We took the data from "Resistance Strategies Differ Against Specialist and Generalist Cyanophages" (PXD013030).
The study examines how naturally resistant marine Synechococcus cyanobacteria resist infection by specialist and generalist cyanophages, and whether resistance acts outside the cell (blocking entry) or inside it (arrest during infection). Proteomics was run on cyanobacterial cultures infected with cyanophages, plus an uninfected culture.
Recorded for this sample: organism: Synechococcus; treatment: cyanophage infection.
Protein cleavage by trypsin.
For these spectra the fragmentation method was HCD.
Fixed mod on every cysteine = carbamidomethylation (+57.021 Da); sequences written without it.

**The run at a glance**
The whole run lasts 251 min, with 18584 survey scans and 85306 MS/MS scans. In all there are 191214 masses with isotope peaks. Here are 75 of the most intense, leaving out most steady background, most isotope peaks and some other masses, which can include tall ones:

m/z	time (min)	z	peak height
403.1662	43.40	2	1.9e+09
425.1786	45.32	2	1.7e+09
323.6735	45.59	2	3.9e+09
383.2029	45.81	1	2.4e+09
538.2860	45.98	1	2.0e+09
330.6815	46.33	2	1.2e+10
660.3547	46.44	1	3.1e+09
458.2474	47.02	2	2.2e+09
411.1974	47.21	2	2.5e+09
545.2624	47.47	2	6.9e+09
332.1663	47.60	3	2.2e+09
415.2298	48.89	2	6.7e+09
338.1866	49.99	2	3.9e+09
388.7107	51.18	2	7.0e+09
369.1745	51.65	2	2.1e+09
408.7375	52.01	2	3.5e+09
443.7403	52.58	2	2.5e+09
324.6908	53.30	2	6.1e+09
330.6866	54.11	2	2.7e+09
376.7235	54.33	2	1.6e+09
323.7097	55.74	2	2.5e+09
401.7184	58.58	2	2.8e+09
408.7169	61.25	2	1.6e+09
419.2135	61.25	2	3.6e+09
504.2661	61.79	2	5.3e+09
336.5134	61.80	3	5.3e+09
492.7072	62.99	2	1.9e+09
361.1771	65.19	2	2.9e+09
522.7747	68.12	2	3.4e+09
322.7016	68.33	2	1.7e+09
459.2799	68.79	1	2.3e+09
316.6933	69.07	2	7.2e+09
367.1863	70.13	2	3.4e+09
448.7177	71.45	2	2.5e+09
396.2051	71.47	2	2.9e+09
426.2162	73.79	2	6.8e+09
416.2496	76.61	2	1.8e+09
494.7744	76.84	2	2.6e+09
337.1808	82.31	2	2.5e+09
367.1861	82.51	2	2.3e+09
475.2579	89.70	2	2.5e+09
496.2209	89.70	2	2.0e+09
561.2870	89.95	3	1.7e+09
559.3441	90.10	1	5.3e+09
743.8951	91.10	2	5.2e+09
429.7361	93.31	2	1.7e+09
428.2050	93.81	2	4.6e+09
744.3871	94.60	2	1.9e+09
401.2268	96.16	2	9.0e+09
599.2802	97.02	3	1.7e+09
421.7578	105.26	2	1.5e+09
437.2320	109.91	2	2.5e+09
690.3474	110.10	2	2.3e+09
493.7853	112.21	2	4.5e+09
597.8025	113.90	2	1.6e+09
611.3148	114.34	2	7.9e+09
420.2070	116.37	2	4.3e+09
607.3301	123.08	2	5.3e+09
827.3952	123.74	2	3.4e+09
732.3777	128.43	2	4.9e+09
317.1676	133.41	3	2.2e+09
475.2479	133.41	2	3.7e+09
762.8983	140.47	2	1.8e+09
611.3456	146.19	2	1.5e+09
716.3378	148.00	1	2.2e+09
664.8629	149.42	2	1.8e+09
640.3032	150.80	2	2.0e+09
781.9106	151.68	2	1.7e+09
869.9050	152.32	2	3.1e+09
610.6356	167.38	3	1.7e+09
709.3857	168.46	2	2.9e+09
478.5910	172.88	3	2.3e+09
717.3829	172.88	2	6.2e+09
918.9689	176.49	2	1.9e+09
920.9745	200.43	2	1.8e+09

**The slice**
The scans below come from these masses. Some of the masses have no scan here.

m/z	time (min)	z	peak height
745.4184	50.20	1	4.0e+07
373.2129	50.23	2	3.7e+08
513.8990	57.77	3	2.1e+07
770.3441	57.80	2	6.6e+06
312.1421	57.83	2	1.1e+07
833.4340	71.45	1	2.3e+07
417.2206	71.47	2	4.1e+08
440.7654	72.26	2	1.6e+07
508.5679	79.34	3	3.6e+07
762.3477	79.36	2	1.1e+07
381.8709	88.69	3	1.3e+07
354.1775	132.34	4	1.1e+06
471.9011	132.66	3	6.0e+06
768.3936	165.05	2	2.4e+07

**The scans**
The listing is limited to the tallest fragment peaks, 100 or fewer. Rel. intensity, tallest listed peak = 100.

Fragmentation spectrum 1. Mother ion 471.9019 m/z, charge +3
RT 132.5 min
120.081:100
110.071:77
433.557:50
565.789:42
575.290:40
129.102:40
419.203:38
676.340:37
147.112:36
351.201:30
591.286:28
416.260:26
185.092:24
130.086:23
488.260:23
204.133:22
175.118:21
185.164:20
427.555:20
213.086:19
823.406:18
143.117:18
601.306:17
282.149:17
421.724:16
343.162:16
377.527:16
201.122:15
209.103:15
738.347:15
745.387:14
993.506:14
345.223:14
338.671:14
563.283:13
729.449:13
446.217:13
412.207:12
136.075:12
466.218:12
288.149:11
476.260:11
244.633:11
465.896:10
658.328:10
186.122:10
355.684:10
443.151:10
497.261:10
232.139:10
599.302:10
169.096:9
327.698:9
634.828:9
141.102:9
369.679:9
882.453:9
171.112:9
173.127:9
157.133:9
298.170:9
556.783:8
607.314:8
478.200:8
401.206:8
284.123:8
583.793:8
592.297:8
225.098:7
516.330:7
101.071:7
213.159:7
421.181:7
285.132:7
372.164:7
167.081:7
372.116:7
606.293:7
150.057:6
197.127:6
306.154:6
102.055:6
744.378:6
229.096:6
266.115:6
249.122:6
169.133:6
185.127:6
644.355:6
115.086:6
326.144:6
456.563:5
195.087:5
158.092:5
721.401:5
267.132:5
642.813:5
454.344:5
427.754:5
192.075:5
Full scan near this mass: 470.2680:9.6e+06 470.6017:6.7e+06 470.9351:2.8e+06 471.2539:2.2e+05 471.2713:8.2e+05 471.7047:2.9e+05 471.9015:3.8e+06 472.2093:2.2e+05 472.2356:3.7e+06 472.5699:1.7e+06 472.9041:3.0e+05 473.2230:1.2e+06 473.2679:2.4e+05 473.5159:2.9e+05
Explained peaks:
147.112: y1+
204.133: y2+
351.201: y3+
488.260: y4+
244.633: y4++
575.290: y5+
288.149: y5++
676.340: y6+
338.671: y6++
823.406: y7+
412.207: y7++
993.506: y9+
497.261: y9++
565.789: y10++
377.527: y10+++
601.306: y11++
401.206: y11+++
433.557: y12+++
213.086: b2+
284.123: b3+
421.181: b4+
478.200: b5+
591.286: b6+
738.347: b7+
369.679: b7++
129.102: y1-H2O+
130.086: y1-NH3+
186.122: y2-H2O+
658.328: y6-H2O+
556.783: y10-H2O++
592.297: y11-H2O++
266.115: b3-H2O+
185.092: a2+
465.896: precursor-H2O+++
141.102: int PA-CO
143.117: int GL-CO
169.096: int PA
171.112: int GL
195.087: int HG
209.103: int AH
225.098: int SH
249.122: int FT
285.132: int HF
306.154: int PAH
326.144: int TSH
372.164: int SHF
476.260: int PAHGL
110.071: imm. H
120.081: imm. F
Plausible peptides:
#1 DPAHGLFTSHFGK (almost certain)

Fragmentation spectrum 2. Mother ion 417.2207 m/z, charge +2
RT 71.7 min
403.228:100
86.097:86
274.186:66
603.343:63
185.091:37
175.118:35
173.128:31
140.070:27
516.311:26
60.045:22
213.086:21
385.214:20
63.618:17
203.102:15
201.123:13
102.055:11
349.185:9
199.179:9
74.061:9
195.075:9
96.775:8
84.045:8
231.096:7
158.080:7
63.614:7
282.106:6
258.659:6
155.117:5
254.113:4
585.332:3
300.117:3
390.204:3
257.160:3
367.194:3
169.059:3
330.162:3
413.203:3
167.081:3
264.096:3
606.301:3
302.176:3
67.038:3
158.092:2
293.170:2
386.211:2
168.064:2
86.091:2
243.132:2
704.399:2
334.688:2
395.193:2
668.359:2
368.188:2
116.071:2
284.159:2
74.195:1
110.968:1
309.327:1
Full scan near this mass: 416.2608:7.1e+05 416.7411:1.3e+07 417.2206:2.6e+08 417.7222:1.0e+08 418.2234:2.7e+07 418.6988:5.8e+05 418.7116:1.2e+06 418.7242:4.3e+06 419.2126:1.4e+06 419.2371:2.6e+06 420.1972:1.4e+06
Explained peaks:
175.118: y1+
274.186: y2+
403.228: y3+
516.311: y4+
258.659: y4++
603.343: y5+
302.176: y5++
231.096: b2+
158.092: y1-NH3+
257.160: y2-NH3+
385.214: y3-H2O+
585.332: y5-H2O+
293.170: y5-H2O++
213.086: b2-H2O+
300.117: b3-H2O+
413.203: b4-H2O+
102.055: a1+
203.102: a2+
173.128: int SL-CO
201.123: int SL
243.132: int LE
330.162: int SLE
60.045: imm. S
74.061: imm. T
84.045: imm. E-H2O
86.097: imm. L/I
Plausible peptides:
#1 ETSLEVR (almost certain)

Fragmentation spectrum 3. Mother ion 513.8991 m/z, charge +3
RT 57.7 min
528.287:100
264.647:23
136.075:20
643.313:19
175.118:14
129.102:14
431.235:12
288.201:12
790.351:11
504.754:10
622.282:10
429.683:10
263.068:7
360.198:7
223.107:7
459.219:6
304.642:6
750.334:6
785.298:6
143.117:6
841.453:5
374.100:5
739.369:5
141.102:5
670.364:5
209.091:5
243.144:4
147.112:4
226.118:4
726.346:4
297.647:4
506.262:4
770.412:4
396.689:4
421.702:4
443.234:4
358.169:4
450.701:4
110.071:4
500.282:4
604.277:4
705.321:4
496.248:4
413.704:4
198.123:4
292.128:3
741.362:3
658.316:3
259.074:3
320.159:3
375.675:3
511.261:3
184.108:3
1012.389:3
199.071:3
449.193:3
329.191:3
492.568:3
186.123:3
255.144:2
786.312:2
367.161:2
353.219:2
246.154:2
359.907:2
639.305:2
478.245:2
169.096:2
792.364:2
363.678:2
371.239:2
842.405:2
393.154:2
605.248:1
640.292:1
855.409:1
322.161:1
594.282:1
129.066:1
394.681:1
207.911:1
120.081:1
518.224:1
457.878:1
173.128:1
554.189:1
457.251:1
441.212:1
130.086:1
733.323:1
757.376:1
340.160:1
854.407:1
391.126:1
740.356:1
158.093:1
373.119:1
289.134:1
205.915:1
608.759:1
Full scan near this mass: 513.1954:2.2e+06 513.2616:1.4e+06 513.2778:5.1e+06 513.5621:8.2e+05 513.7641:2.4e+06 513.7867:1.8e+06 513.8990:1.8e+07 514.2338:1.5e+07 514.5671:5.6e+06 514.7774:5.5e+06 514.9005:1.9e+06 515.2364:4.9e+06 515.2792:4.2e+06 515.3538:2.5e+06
Explained peaks:
175.118: y1+
246.154: y2+
360.198: y3+
431.235: y4+
528.287: y5+
264.647: y5++
643.313: y6+
322.161: y6++
790.351: y7+
243.144: b2+
358.169: b3+
459.219: b4+
622.282: b5+
750.334: b6+
375.675: b6++
449.193: b7++
1012.389: b8+
158.093: y1-NH3+
511.261: y5-NH3+
726.346: y7-CH4SO+
854.407: y8-CH4SO+
450.701: y8-H2O++
226.118: b2-NH3+
340.160: b3-H2O+
441.212: b4-H2O+
604.277: b5-H2O+
605.248: b5-NH3+
367.161: b6-NH3++
594.282: a5+
492.568: precursor-CH4SO+++
141.102: int PA-CO
169.096: int PA
263.068: int M[+15.9949]D
292.128: int YQ
391.126: int QM[+15.9949]D
554.189: int YQM[+15.9949]D
136.075: imm. Y
Plausible peptides:
#1 NKDTYQM[+15.9949]DPANAR (almost certain)

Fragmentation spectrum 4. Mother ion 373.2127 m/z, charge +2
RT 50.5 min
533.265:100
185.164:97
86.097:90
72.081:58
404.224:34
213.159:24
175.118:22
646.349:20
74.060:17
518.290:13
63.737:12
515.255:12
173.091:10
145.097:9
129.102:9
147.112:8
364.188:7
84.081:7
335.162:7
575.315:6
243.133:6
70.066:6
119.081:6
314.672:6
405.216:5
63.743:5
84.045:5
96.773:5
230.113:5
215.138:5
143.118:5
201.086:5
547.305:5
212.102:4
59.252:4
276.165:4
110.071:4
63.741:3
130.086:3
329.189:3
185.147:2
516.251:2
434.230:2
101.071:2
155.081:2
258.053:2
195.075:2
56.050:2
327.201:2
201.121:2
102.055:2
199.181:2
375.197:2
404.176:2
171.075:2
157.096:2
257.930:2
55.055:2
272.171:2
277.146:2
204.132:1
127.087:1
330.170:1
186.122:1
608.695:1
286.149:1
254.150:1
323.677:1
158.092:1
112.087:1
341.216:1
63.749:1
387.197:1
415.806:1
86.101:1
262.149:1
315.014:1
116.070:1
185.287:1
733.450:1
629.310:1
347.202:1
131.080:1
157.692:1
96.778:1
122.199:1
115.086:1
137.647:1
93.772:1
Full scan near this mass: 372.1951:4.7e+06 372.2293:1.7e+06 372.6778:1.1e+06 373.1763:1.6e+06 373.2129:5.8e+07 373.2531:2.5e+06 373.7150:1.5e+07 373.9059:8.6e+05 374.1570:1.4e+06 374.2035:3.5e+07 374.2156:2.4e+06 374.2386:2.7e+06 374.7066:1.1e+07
Explained peaks:
175.118: y1+
347.202: y3+
404.224: y4+
533.265: y5+
646.349: y6+
323.677: y6++
213.159: b2+
158.092: y1-NH3+
329.189: y3-H2O+
387.197: y4-NH3+
515.255: y5-H2O+
314.672: y6-H2O++
185.164: a2+
145.097: int TA-CO
155.081: int TA-H2O
173.091: int TA
212.102: int GTA-H2O
215.138: int IE-CO
230.113: int GTA
243.133: int IE
72.081: imm. V
74.060: imm. T
84.045: imm. E-H2O
86.097: imm. L/I
102.055: imm. E
112.087: imm. R-NH3
Plausible peptides:
#1 VIEGTAR (highly likely)

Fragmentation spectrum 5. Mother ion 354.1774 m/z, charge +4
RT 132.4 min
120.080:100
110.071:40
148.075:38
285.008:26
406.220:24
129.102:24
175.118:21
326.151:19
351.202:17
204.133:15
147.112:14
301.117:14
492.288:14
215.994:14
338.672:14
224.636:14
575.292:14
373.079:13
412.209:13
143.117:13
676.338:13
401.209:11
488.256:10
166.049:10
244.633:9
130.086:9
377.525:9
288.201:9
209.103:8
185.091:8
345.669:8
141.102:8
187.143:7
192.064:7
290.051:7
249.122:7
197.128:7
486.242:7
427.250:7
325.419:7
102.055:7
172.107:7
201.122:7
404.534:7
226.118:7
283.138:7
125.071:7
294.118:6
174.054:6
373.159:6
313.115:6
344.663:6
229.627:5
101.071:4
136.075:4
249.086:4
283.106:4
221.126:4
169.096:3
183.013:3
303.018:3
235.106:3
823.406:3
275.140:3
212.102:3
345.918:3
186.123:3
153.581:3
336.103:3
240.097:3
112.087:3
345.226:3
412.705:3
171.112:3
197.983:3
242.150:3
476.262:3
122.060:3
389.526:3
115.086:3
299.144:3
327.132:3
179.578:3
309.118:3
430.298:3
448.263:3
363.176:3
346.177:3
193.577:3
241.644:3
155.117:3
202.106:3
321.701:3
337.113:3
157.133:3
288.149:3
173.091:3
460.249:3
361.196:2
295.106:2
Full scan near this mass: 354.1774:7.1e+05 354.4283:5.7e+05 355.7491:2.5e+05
The same neutral mass as scan 1, in a different charge state and at about the same time. The peaks in common include that scan's y5+, y5++, y6+, y6++, y7+, y7++, y10+++ and y11+++.
Explained peaks:
147.112: y1+
204.133: y2+
351.202: y3+
488.256: y4+
244.633: y4++
575.292: y5+
288.149: y5++
676.338: y6+
338.672: y6++
226.118: y6+++
823.406: y7+
412.209: y7++
275.140: y7+++
377.525: y10+++
401.209: y11+++
325.419: y12++++
129.102: y1-H2O+
130.086: y1-NH3+
186.123: y2-H2O+
185.091: a2+
363.176: int PAHG
476.262: int PAHGL
110.071: imm. H
120.080: imm. F
Plausible peptides:
#1 DPAHGLFTSHFGK (almost certain)

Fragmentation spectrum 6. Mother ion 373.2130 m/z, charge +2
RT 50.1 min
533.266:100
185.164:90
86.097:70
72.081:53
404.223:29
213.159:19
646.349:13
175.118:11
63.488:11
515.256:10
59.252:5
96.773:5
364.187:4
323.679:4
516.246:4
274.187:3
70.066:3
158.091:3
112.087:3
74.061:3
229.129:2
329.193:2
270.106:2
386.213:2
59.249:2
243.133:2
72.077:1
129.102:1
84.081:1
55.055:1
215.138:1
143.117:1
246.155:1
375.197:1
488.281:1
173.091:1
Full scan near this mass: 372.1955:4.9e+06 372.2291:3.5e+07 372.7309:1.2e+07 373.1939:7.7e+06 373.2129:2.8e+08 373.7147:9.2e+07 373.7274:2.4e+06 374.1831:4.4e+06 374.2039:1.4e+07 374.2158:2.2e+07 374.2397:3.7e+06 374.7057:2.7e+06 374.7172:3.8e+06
The same precursor as scan 4 and at about the same time. Shared peaks include that scan's b2+, y1+, y4+, y5+, y6+ and y6++.
Explained peaks:
175.118: y1+
246.155: y2+
404.223: y4+
533.266: y5+
646.349: y6+
323.679: y6++
213.159: b2+
158.091: y1-NH3+
229.129: y2-NH3+
329.193: y3-H2O+
386.213: y4-H2O+
515.256: y5-H2O+
185.164: a2+
173.091: int TA
215.138: int IE-CO
243.133: int IE
72.081: imm. V
74.061: imm. T
86.097: imm. L/I
112.087: imm. R-NH3
Plausible peptides:
#1 VIEGTAR (almost certain)

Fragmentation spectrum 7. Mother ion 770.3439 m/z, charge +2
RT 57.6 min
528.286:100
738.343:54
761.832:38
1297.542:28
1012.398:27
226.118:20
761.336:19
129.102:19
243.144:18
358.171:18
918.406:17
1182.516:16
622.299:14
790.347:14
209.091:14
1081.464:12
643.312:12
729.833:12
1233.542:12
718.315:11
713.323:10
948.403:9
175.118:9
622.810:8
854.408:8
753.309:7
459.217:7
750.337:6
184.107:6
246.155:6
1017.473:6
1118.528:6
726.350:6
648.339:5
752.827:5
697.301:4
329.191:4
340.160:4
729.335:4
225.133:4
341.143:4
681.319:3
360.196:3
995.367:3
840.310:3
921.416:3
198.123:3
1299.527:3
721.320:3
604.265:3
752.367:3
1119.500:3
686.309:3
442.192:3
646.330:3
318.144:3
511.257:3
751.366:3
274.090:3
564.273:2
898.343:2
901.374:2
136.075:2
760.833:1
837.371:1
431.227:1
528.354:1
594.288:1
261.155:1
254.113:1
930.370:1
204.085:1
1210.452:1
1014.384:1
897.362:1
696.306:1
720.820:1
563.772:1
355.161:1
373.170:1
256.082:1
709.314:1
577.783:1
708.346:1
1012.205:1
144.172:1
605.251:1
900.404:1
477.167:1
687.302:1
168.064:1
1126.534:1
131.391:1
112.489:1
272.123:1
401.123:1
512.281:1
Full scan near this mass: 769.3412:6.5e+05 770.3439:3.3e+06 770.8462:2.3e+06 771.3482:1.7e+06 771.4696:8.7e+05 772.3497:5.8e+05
Same neutral mass as scan 3, at another charge and at about the same time. Recurring here: that scan's b6+, b8+, y1+, y2+, y3+, y5+, y6+ and y7+.
Explained peaks:
175.118: y1+
246.155: y2+
360.196: y3+
528.286: y5+
643.312: y6+
790.347: y7+
918.406: y8+
1081.464: y9+
1182.516: y10+
1297.542: y11+
713.323: y12++
243.144: b2+
358.171: b3+
459.217: b4+
750.337: b6+
1012.398: b8+
511.257: y5-NH3+
726.350: y7-CH4SO+
854.408: y8-CH4SO+
900.404: y8-H2O+
901.374: y8-NH3+
1017.473: y9-CH4SO+
1233.542: y11-CH4SO+
681.319: y12-CH4SO++
225.133: b2-H2O+
226.118: b2-NH3+
340.160: b3-H2O+
341.143: b3-NH3+
442.192: b4-NH3+
604.265: b5-H2O+
605.251: b5-NH3+
948.403: b8-CH4SO+
995.367: b8-NH3+
738.343: precursor-CH4SO++
761.336: precursor-H2O++
761.832: precursor-NH3++
136.075: imm. Y
Plausible peptides:
#1 NKDTYQM[+15.9949]DPANAR (almost certain)

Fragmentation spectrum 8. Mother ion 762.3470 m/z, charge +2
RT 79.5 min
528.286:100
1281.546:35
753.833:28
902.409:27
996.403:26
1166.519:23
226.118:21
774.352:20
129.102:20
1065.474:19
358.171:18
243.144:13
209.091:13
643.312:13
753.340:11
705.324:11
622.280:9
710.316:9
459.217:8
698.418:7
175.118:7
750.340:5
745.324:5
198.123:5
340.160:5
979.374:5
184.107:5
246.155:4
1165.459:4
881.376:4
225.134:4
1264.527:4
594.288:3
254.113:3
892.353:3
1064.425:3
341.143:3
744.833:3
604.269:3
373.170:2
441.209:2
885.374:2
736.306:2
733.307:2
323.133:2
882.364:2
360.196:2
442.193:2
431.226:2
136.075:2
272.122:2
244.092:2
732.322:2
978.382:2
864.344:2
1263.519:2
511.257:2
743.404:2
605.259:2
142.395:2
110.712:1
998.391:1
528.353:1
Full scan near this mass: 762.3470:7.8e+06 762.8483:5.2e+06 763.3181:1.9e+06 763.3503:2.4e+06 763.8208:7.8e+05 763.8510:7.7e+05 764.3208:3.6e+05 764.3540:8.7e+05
Against scan 7, the neutral mass is about 15.99 Da lighter. Recurring here: that scan's b3+, b4+, b6+, y1+, y2+, y3+, y5+ and y6+. Moved by the same mass: scan 7's b8+ to 996.403, y7+ to 774.352, y8+ to 902.409, y9+ to 1065.474, y10+ to 1166.519.
Explained peaks:
175.118: y1+
246.155: y2+
360.196: y3+
528.286: y5+
643.312: y6+
774.352: y7+
902.409: y8+
1065.474: y9+
1166.519: y10+
1281.546: y11+
705.324: y12++
243.144: b2+
358.171: b3+
459.217: b4+
622.280: b5+
750.340: b6+
881.376: b7+
996.403: b8+
511.257: y5-NH3+
1264.527: y11-NH3+
225.134: b2-H2O+
226.118: b2-NH3+
340.160: b3-H2O+
341.143: b3-NH3+
441.209: b4-H2O+
442.193: b4-NH3+
604.269: b5-H2O+
605.259: b5-NH3+
732.322: b6-H2O+
733.307: b6-NH3+
864.344: b7-NH3+
979.374: b8-NH3+
431.226: a4+
594.288: a5+
753.340: precursor-H2O++
753.833: precursor-NH3++
136.075: imm. Y
Plausible peptides:
#1 NKDTYQMDPANAR (almost certain)

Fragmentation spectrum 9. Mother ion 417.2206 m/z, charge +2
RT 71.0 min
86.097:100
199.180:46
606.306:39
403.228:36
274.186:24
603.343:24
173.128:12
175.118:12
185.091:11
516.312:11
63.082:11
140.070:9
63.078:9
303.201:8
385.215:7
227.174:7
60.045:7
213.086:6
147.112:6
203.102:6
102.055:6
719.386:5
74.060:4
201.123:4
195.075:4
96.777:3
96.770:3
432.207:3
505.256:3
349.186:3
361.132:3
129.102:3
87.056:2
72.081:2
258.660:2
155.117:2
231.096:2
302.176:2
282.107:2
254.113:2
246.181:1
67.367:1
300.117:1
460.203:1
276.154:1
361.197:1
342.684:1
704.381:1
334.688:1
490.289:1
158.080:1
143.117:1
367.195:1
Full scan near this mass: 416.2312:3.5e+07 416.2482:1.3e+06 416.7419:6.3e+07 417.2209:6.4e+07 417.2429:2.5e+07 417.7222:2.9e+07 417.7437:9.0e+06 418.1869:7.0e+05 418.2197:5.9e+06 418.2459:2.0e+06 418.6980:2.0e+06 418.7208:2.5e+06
The same precursor as scan 2. Recurring here: scan 2's b2+, y1+, y2+, y3+, y4+, y4++, y5+ and y5++.
Explained peaks:
175.118: y1+
274.186: y2+
403.228: y3+
516.312: y4+
258.660: y4++
603.343: y5+
302.176: y5++
231.096: b2+
385.215: y3-H2O+
213.086: b2-H2O+
300.117: b3-H2O+
102.055: a1+
203.102: a2+
173.128: int SL-CO
201.123: int SL
60.045: imm. S
72.081: imm. V
74.060: imm. T
86.097: imm. L/I
Plausible peptides:
#1 ETSLEVR (almost certain)

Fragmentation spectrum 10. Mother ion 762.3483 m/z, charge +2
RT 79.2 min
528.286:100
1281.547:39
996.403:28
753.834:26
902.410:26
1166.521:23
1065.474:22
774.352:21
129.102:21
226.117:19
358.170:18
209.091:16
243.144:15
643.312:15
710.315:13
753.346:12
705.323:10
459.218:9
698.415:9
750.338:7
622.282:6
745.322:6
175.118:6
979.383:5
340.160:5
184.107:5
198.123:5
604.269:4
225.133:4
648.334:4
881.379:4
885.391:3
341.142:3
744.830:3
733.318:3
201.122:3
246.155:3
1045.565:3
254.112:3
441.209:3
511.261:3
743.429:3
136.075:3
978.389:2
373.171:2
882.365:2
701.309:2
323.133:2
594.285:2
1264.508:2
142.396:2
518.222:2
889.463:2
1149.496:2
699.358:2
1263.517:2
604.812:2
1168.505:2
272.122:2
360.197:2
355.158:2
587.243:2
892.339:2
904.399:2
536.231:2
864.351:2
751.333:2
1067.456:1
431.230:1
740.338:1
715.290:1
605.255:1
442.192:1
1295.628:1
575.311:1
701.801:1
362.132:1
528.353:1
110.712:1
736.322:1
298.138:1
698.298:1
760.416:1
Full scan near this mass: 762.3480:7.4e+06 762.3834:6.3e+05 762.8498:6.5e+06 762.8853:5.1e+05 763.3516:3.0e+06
Same precursor as scan 8 and at about the same time. Shared peaks include that scan's y5+, y6+, y7+, y8+, y9+, y10+, y11+ and y12++.
Explained peaks:
175.118: y1+
246.155: y2+
360.197: y3+
431.230: y4+
528.286: y5+
643.312: y6+
774.352: y7+
902.410: y8+
1065.474: y9+
1166.521: y10+
1281.547: y11+
705.323: y12++
243.144: b2+
358.170: b3+
459.218: b4+
622.282: b5+
750.338: b6+
881.379: b7+
996.403: b8+
511.261: y5-NH3+
885.391: y8-NH3+
1149.496: y10-NH3+
225.133: b2-H2O+
226.117: b2-NH3+
340.160: b3-H2O+
341.142: b3-NH3+
441.209: b4-H2O+
442.192: b4-NH3+
604.269: b5-H2O+
605.255: b5-NH3+
733.318: b6-NH3+
864.351: b7-NH3+
978.389: b8-H2O+
979.383: b8-NH3+
594.285: a5+
753.346: precursor-H2O++
753.834: precursor-NH3++
136.075: imm. Y
Plausible peptides:
#1 NKDTYQMDPANAR (almost certain)

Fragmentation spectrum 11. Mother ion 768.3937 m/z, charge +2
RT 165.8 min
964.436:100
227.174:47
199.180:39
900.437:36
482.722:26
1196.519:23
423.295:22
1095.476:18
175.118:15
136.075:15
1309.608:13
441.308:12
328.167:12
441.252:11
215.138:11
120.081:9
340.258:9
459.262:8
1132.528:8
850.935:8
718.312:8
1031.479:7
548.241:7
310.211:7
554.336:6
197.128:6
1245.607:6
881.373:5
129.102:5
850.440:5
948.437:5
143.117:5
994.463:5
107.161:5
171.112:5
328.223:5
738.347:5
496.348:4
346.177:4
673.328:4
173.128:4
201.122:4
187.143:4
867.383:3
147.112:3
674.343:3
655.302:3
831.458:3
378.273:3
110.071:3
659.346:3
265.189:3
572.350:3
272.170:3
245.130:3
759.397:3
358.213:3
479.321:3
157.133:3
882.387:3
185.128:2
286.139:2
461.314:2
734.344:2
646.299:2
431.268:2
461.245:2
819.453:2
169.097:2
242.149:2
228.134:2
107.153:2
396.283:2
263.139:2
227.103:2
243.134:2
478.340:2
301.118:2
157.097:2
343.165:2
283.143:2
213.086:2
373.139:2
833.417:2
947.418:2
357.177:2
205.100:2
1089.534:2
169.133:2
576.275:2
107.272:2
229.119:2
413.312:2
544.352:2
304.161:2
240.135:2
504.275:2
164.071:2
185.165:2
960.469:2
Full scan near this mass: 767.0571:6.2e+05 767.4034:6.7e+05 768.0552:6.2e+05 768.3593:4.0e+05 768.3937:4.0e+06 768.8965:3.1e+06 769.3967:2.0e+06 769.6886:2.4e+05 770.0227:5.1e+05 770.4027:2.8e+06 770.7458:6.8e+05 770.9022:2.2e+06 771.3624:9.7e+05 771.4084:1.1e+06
Explained peaks:
175.118: y1+
304.161: y2+
504.275: y4+
738.347: y6+
867.383: y7+
964.436: y8+
482.722: y8++
1095.476: y9+
548.241: y9++
1196.519: y10+
1309.608: y11+
655.302: y11++
227.174: b2+
340.258: b3+
441.308: b4+
572.350: b5+
674.343: y6-CH4SO+
900.437: y8-CH4SO+
947.418: y8-NH3+
1031.479: y9-CH4SO+
1132.528: y10-CH4SO+
1245.607: y11-CH4SO+
646.299: y11-H2O++
423.295: b4-H2O+
554.336: b5-H2O+
199.180: a2+
413.312: a4+
544.352: a5+
173.128: int SI-CO
187.143: int LT-CO
197.128: int LT-H2O
201.122: int SI
215.138: int LT
227.103: int PE
243.134: int IE
310.211: int ILT-H2O
328.167: int LTM-H2O
328.223: int ILT
346.177: int LTM
459.262: int ILTM
Plausible peptides:
#1 LILTMPESM[+15.9949]SIER (almost certain)

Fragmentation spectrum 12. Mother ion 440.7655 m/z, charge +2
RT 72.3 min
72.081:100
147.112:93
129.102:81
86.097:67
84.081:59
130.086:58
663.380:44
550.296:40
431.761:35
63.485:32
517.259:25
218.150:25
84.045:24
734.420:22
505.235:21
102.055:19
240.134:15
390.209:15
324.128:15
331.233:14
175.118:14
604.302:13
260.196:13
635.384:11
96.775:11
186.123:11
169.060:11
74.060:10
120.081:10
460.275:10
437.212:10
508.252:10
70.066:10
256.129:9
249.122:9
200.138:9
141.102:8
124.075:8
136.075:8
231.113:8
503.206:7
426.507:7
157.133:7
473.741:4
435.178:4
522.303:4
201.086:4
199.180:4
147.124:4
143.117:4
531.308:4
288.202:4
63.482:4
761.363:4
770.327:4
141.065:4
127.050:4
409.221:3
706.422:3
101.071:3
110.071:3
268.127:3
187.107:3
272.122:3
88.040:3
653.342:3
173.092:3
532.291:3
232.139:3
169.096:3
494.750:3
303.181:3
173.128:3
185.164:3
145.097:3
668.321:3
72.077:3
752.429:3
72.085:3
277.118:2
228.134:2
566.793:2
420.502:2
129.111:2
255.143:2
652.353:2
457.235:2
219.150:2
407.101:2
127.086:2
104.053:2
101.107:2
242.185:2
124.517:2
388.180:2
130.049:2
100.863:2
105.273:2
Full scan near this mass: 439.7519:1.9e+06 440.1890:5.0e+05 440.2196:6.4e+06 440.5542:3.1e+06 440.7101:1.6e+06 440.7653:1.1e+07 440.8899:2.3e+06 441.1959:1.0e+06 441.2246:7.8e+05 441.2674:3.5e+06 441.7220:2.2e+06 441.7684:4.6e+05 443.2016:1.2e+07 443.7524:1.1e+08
Explained peaks: -
Plausible peptides: unidentified

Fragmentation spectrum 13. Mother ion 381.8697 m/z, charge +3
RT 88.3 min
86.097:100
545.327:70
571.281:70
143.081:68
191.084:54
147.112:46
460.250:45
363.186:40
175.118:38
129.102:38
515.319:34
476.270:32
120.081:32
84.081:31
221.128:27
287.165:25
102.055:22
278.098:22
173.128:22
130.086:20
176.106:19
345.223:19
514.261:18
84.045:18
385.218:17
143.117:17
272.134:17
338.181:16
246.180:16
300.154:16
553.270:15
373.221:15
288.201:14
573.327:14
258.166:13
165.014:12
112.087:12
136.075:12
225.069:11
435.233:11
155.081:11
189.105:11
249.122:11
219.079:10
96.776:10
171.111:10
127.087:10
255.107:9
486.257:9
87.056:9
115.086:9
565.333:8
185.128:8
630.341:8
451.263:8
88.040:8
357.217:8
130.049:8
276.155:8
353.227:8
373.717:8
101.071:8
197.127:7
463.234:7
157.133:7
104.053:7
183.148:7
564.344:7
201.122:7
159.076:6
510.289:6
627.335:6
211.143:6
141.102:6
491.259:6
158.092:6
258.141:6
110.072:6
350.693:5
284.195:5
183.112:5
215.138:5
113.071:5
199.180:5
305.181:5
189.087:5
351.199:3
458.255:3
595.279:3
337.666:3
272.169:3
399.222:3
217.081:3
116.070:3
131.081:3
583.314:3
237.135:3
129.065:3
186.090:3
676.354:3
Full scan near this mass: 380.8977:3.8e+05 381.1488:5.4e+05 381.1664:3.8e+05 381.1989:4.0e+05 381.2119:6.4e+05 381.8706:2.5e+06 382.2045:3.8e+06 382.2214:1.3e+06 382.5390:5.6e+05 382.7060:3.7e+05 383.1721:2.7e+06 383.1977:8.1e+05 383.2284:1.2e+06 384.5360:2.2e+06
Explained peaks:
147.112: y1+
276.155: y2+
363.186: y3+
476.270: y4+
573.327: y5+
287.165: y5++
630.341: y6+
272.134: b2+
385.218: b3+
514.261: b4+
571.281: b5+
129.102: y1-H2O+
130.086: y1-NH3+
258.141: y2-H2O+
458.255: y4-H2O+
255.107: b2-NH3+
249.122: b4-NH3++
553.270: b5-H2O+
88.040: a1+
300.154: int LEG
84.045: imm. E-H2O
84.081: imm. K-NH3
86.097: imm. L/I
102.055: imm. E
112.087: imm. R-NH3
Plausible peptides:
#1 DRLEGPLSEK (almost certain)

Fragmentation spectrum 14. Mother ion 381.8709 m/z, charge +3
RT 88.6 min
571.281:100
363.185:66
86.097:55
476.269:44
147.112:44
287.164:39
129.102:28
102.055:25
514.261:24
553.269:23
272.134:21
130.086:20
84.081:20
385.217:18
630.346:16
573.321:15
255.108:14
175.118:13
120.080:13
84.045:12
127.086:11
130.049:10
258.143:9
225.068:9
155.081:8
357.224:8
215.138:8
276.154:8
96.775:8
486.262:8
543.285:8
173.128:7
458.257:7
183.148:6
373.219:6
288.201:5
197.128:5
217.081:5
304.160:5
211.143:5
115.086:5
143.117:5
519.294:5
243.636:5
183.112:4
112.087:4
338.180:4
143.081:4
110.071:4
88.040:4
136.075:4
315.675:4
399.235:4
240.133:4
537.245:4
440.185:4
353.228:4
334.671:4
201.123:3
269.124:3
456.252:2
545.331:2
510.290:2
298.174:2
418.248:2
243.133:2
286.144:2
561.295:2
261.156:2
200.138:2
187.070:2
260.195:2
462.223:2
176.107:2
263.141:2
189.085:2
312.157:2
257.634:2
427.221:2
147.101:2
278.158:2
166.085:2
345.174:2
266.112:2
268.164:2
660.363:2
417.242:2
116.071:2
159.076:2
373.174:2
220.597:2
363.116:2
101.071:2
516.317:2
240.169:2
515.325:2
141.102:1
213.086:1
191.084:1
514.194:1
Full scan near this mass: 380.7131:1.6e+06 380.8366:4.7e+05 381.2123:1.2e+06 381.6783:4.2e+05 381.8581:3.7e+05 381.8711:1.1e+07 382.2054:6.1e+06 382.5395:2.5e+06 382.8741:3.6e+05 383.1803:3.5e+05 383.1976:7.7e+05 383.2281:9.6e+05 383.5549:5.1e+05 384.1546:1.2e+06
Same precursor as scan 13 and at about the same time. The peaks in common include that scan's b5+, y1+, y2+, y3+, y4+, y5+, y5++ and y6+.
Explained peaks:
147.112: y1+
276.154: y2+
363.185: y3+
476.269: y4+
573.321: y5+
287.164: y5++
630.346: y6+
315.675: y6++
272.134: b2+
385.217: b3+
514.261: b4+
257.634: b4++
571.281: b5+
286.144: b5++
334.671: b6++
129.102: y1-H2O+
130.086: y1-NH3+
258.143: y2-H2O+
345.174: y3-H2O+
458.257: y4-H2O+
278.158: y5-H2O++
255.108: b2-NH3+
553.269: b5-H2O+
88.040: a1+
357.224: a3+
486.262: a4+
543.285: a5+
127.086: int GP-CO
155.081: int GP
159.076: int EG-CO
173.128: int LS-CO
183.112: int LS-H2O
183.148: int PL-CO
187.070: int EG
189.085: int SE-CO
201.123: int LS
211.143: int PL
215.138: int LE-CO
217.081: int SE
243.133: int LE
268.164: int GPL
298.174: int PLS
399.235: int RLE
456.252: int RLEG
84.045: imm. E-H2O
84.081: imm. K-NH3
86.097: imm. L/I
102.055: imm. E
112.087: imm. R-NH3
Plausible peptides:
#1 DRLEGPLSEK (almost certain)

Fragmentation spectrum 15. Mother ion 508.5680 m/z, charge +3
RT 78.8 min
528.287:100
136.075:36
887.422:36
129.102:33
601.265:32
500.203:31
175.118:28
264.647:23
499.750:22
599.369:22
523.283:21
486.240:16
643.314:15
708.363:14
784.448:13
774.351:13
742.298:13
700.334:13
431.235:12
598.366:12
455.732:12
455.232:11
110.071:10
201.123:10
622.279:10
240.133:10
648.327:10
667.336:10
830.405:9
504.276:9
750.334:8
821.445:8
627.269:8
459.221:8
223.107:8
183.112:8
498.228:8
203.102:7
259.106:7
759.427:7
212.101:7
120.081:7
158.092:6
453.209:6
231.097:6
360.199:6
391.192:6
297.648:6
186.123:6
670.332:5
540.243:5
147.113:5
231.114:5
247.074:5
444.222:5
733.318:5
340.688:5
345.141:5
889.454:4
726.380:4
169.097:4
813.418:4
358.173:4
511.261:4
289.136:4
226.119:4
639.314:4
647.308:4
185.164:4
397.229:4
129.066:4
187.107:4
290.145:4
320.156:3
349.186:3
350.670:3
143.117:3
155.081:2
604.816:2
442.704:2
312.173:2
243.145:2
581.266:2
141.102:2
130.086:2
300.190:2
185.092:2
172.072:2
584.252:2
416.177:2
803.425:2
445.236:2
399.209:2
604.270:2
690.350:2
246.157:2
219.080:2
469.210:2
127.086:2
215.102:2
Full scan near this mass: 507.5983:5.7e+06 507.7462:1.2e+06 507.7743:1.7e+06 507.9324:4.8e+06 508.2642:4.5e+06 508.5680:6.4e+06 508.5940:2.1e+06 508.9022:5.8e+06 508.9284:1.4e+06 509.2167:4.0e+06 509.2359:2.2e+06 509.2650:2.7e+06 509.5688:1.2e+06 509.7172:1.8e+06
Same neutral mass as scan 10, in a different charge state and at about the same time. The peaks in common include scan 10's b6+, y1+, y2+, y3+, y4+, y5+, y6+ and y7+.
Explained peaks:
175.118: y1+
246.157: y2+
360.199: y3+
431.235: y4+
528.287: y5+
264.647: y5++
643.314: y6+
774.351: y7+
243.145: b2+
358.173: b3+
459.221: b4+
622.279: b5+
750.334: b6+
158.092: y1-NH3+
511.261: y5-NH3+
442.704: y8-H2O++
226.119: b2-NH3+
604.270: b5-H2O+
733.318: b6-NH3+
136.075: imm. Y
Plausible peptides:
#1 NKDTYQMDPANAR (almost certain)

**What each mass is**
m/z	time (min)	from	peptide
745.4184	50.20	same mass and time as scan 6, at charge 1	VIEGTAR
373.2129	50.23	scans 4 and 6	VIEGTAR
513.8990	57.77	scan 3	NKDTYQM[+15.9949]DPANAR
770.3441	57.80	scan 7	NKDTYQM[+15.9949]DPANAR
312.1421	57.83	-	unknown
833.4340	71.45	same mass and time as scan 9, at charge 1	ETSLEVR
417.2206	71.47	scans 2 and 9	ETSLEVR
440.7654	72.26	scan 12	unknown
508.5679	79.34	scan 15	NKDTYQMDPANAR
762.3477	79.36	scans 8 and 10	NKDTYQMDPANAR
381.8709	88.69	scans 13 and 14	DRLEGPLSEK
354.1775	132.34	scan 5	DPAHGLFTSHFGK
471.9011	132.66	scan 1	DPAHGLFTSHFGK
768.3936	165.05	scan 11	LILTMPESM[+15.9949]SIER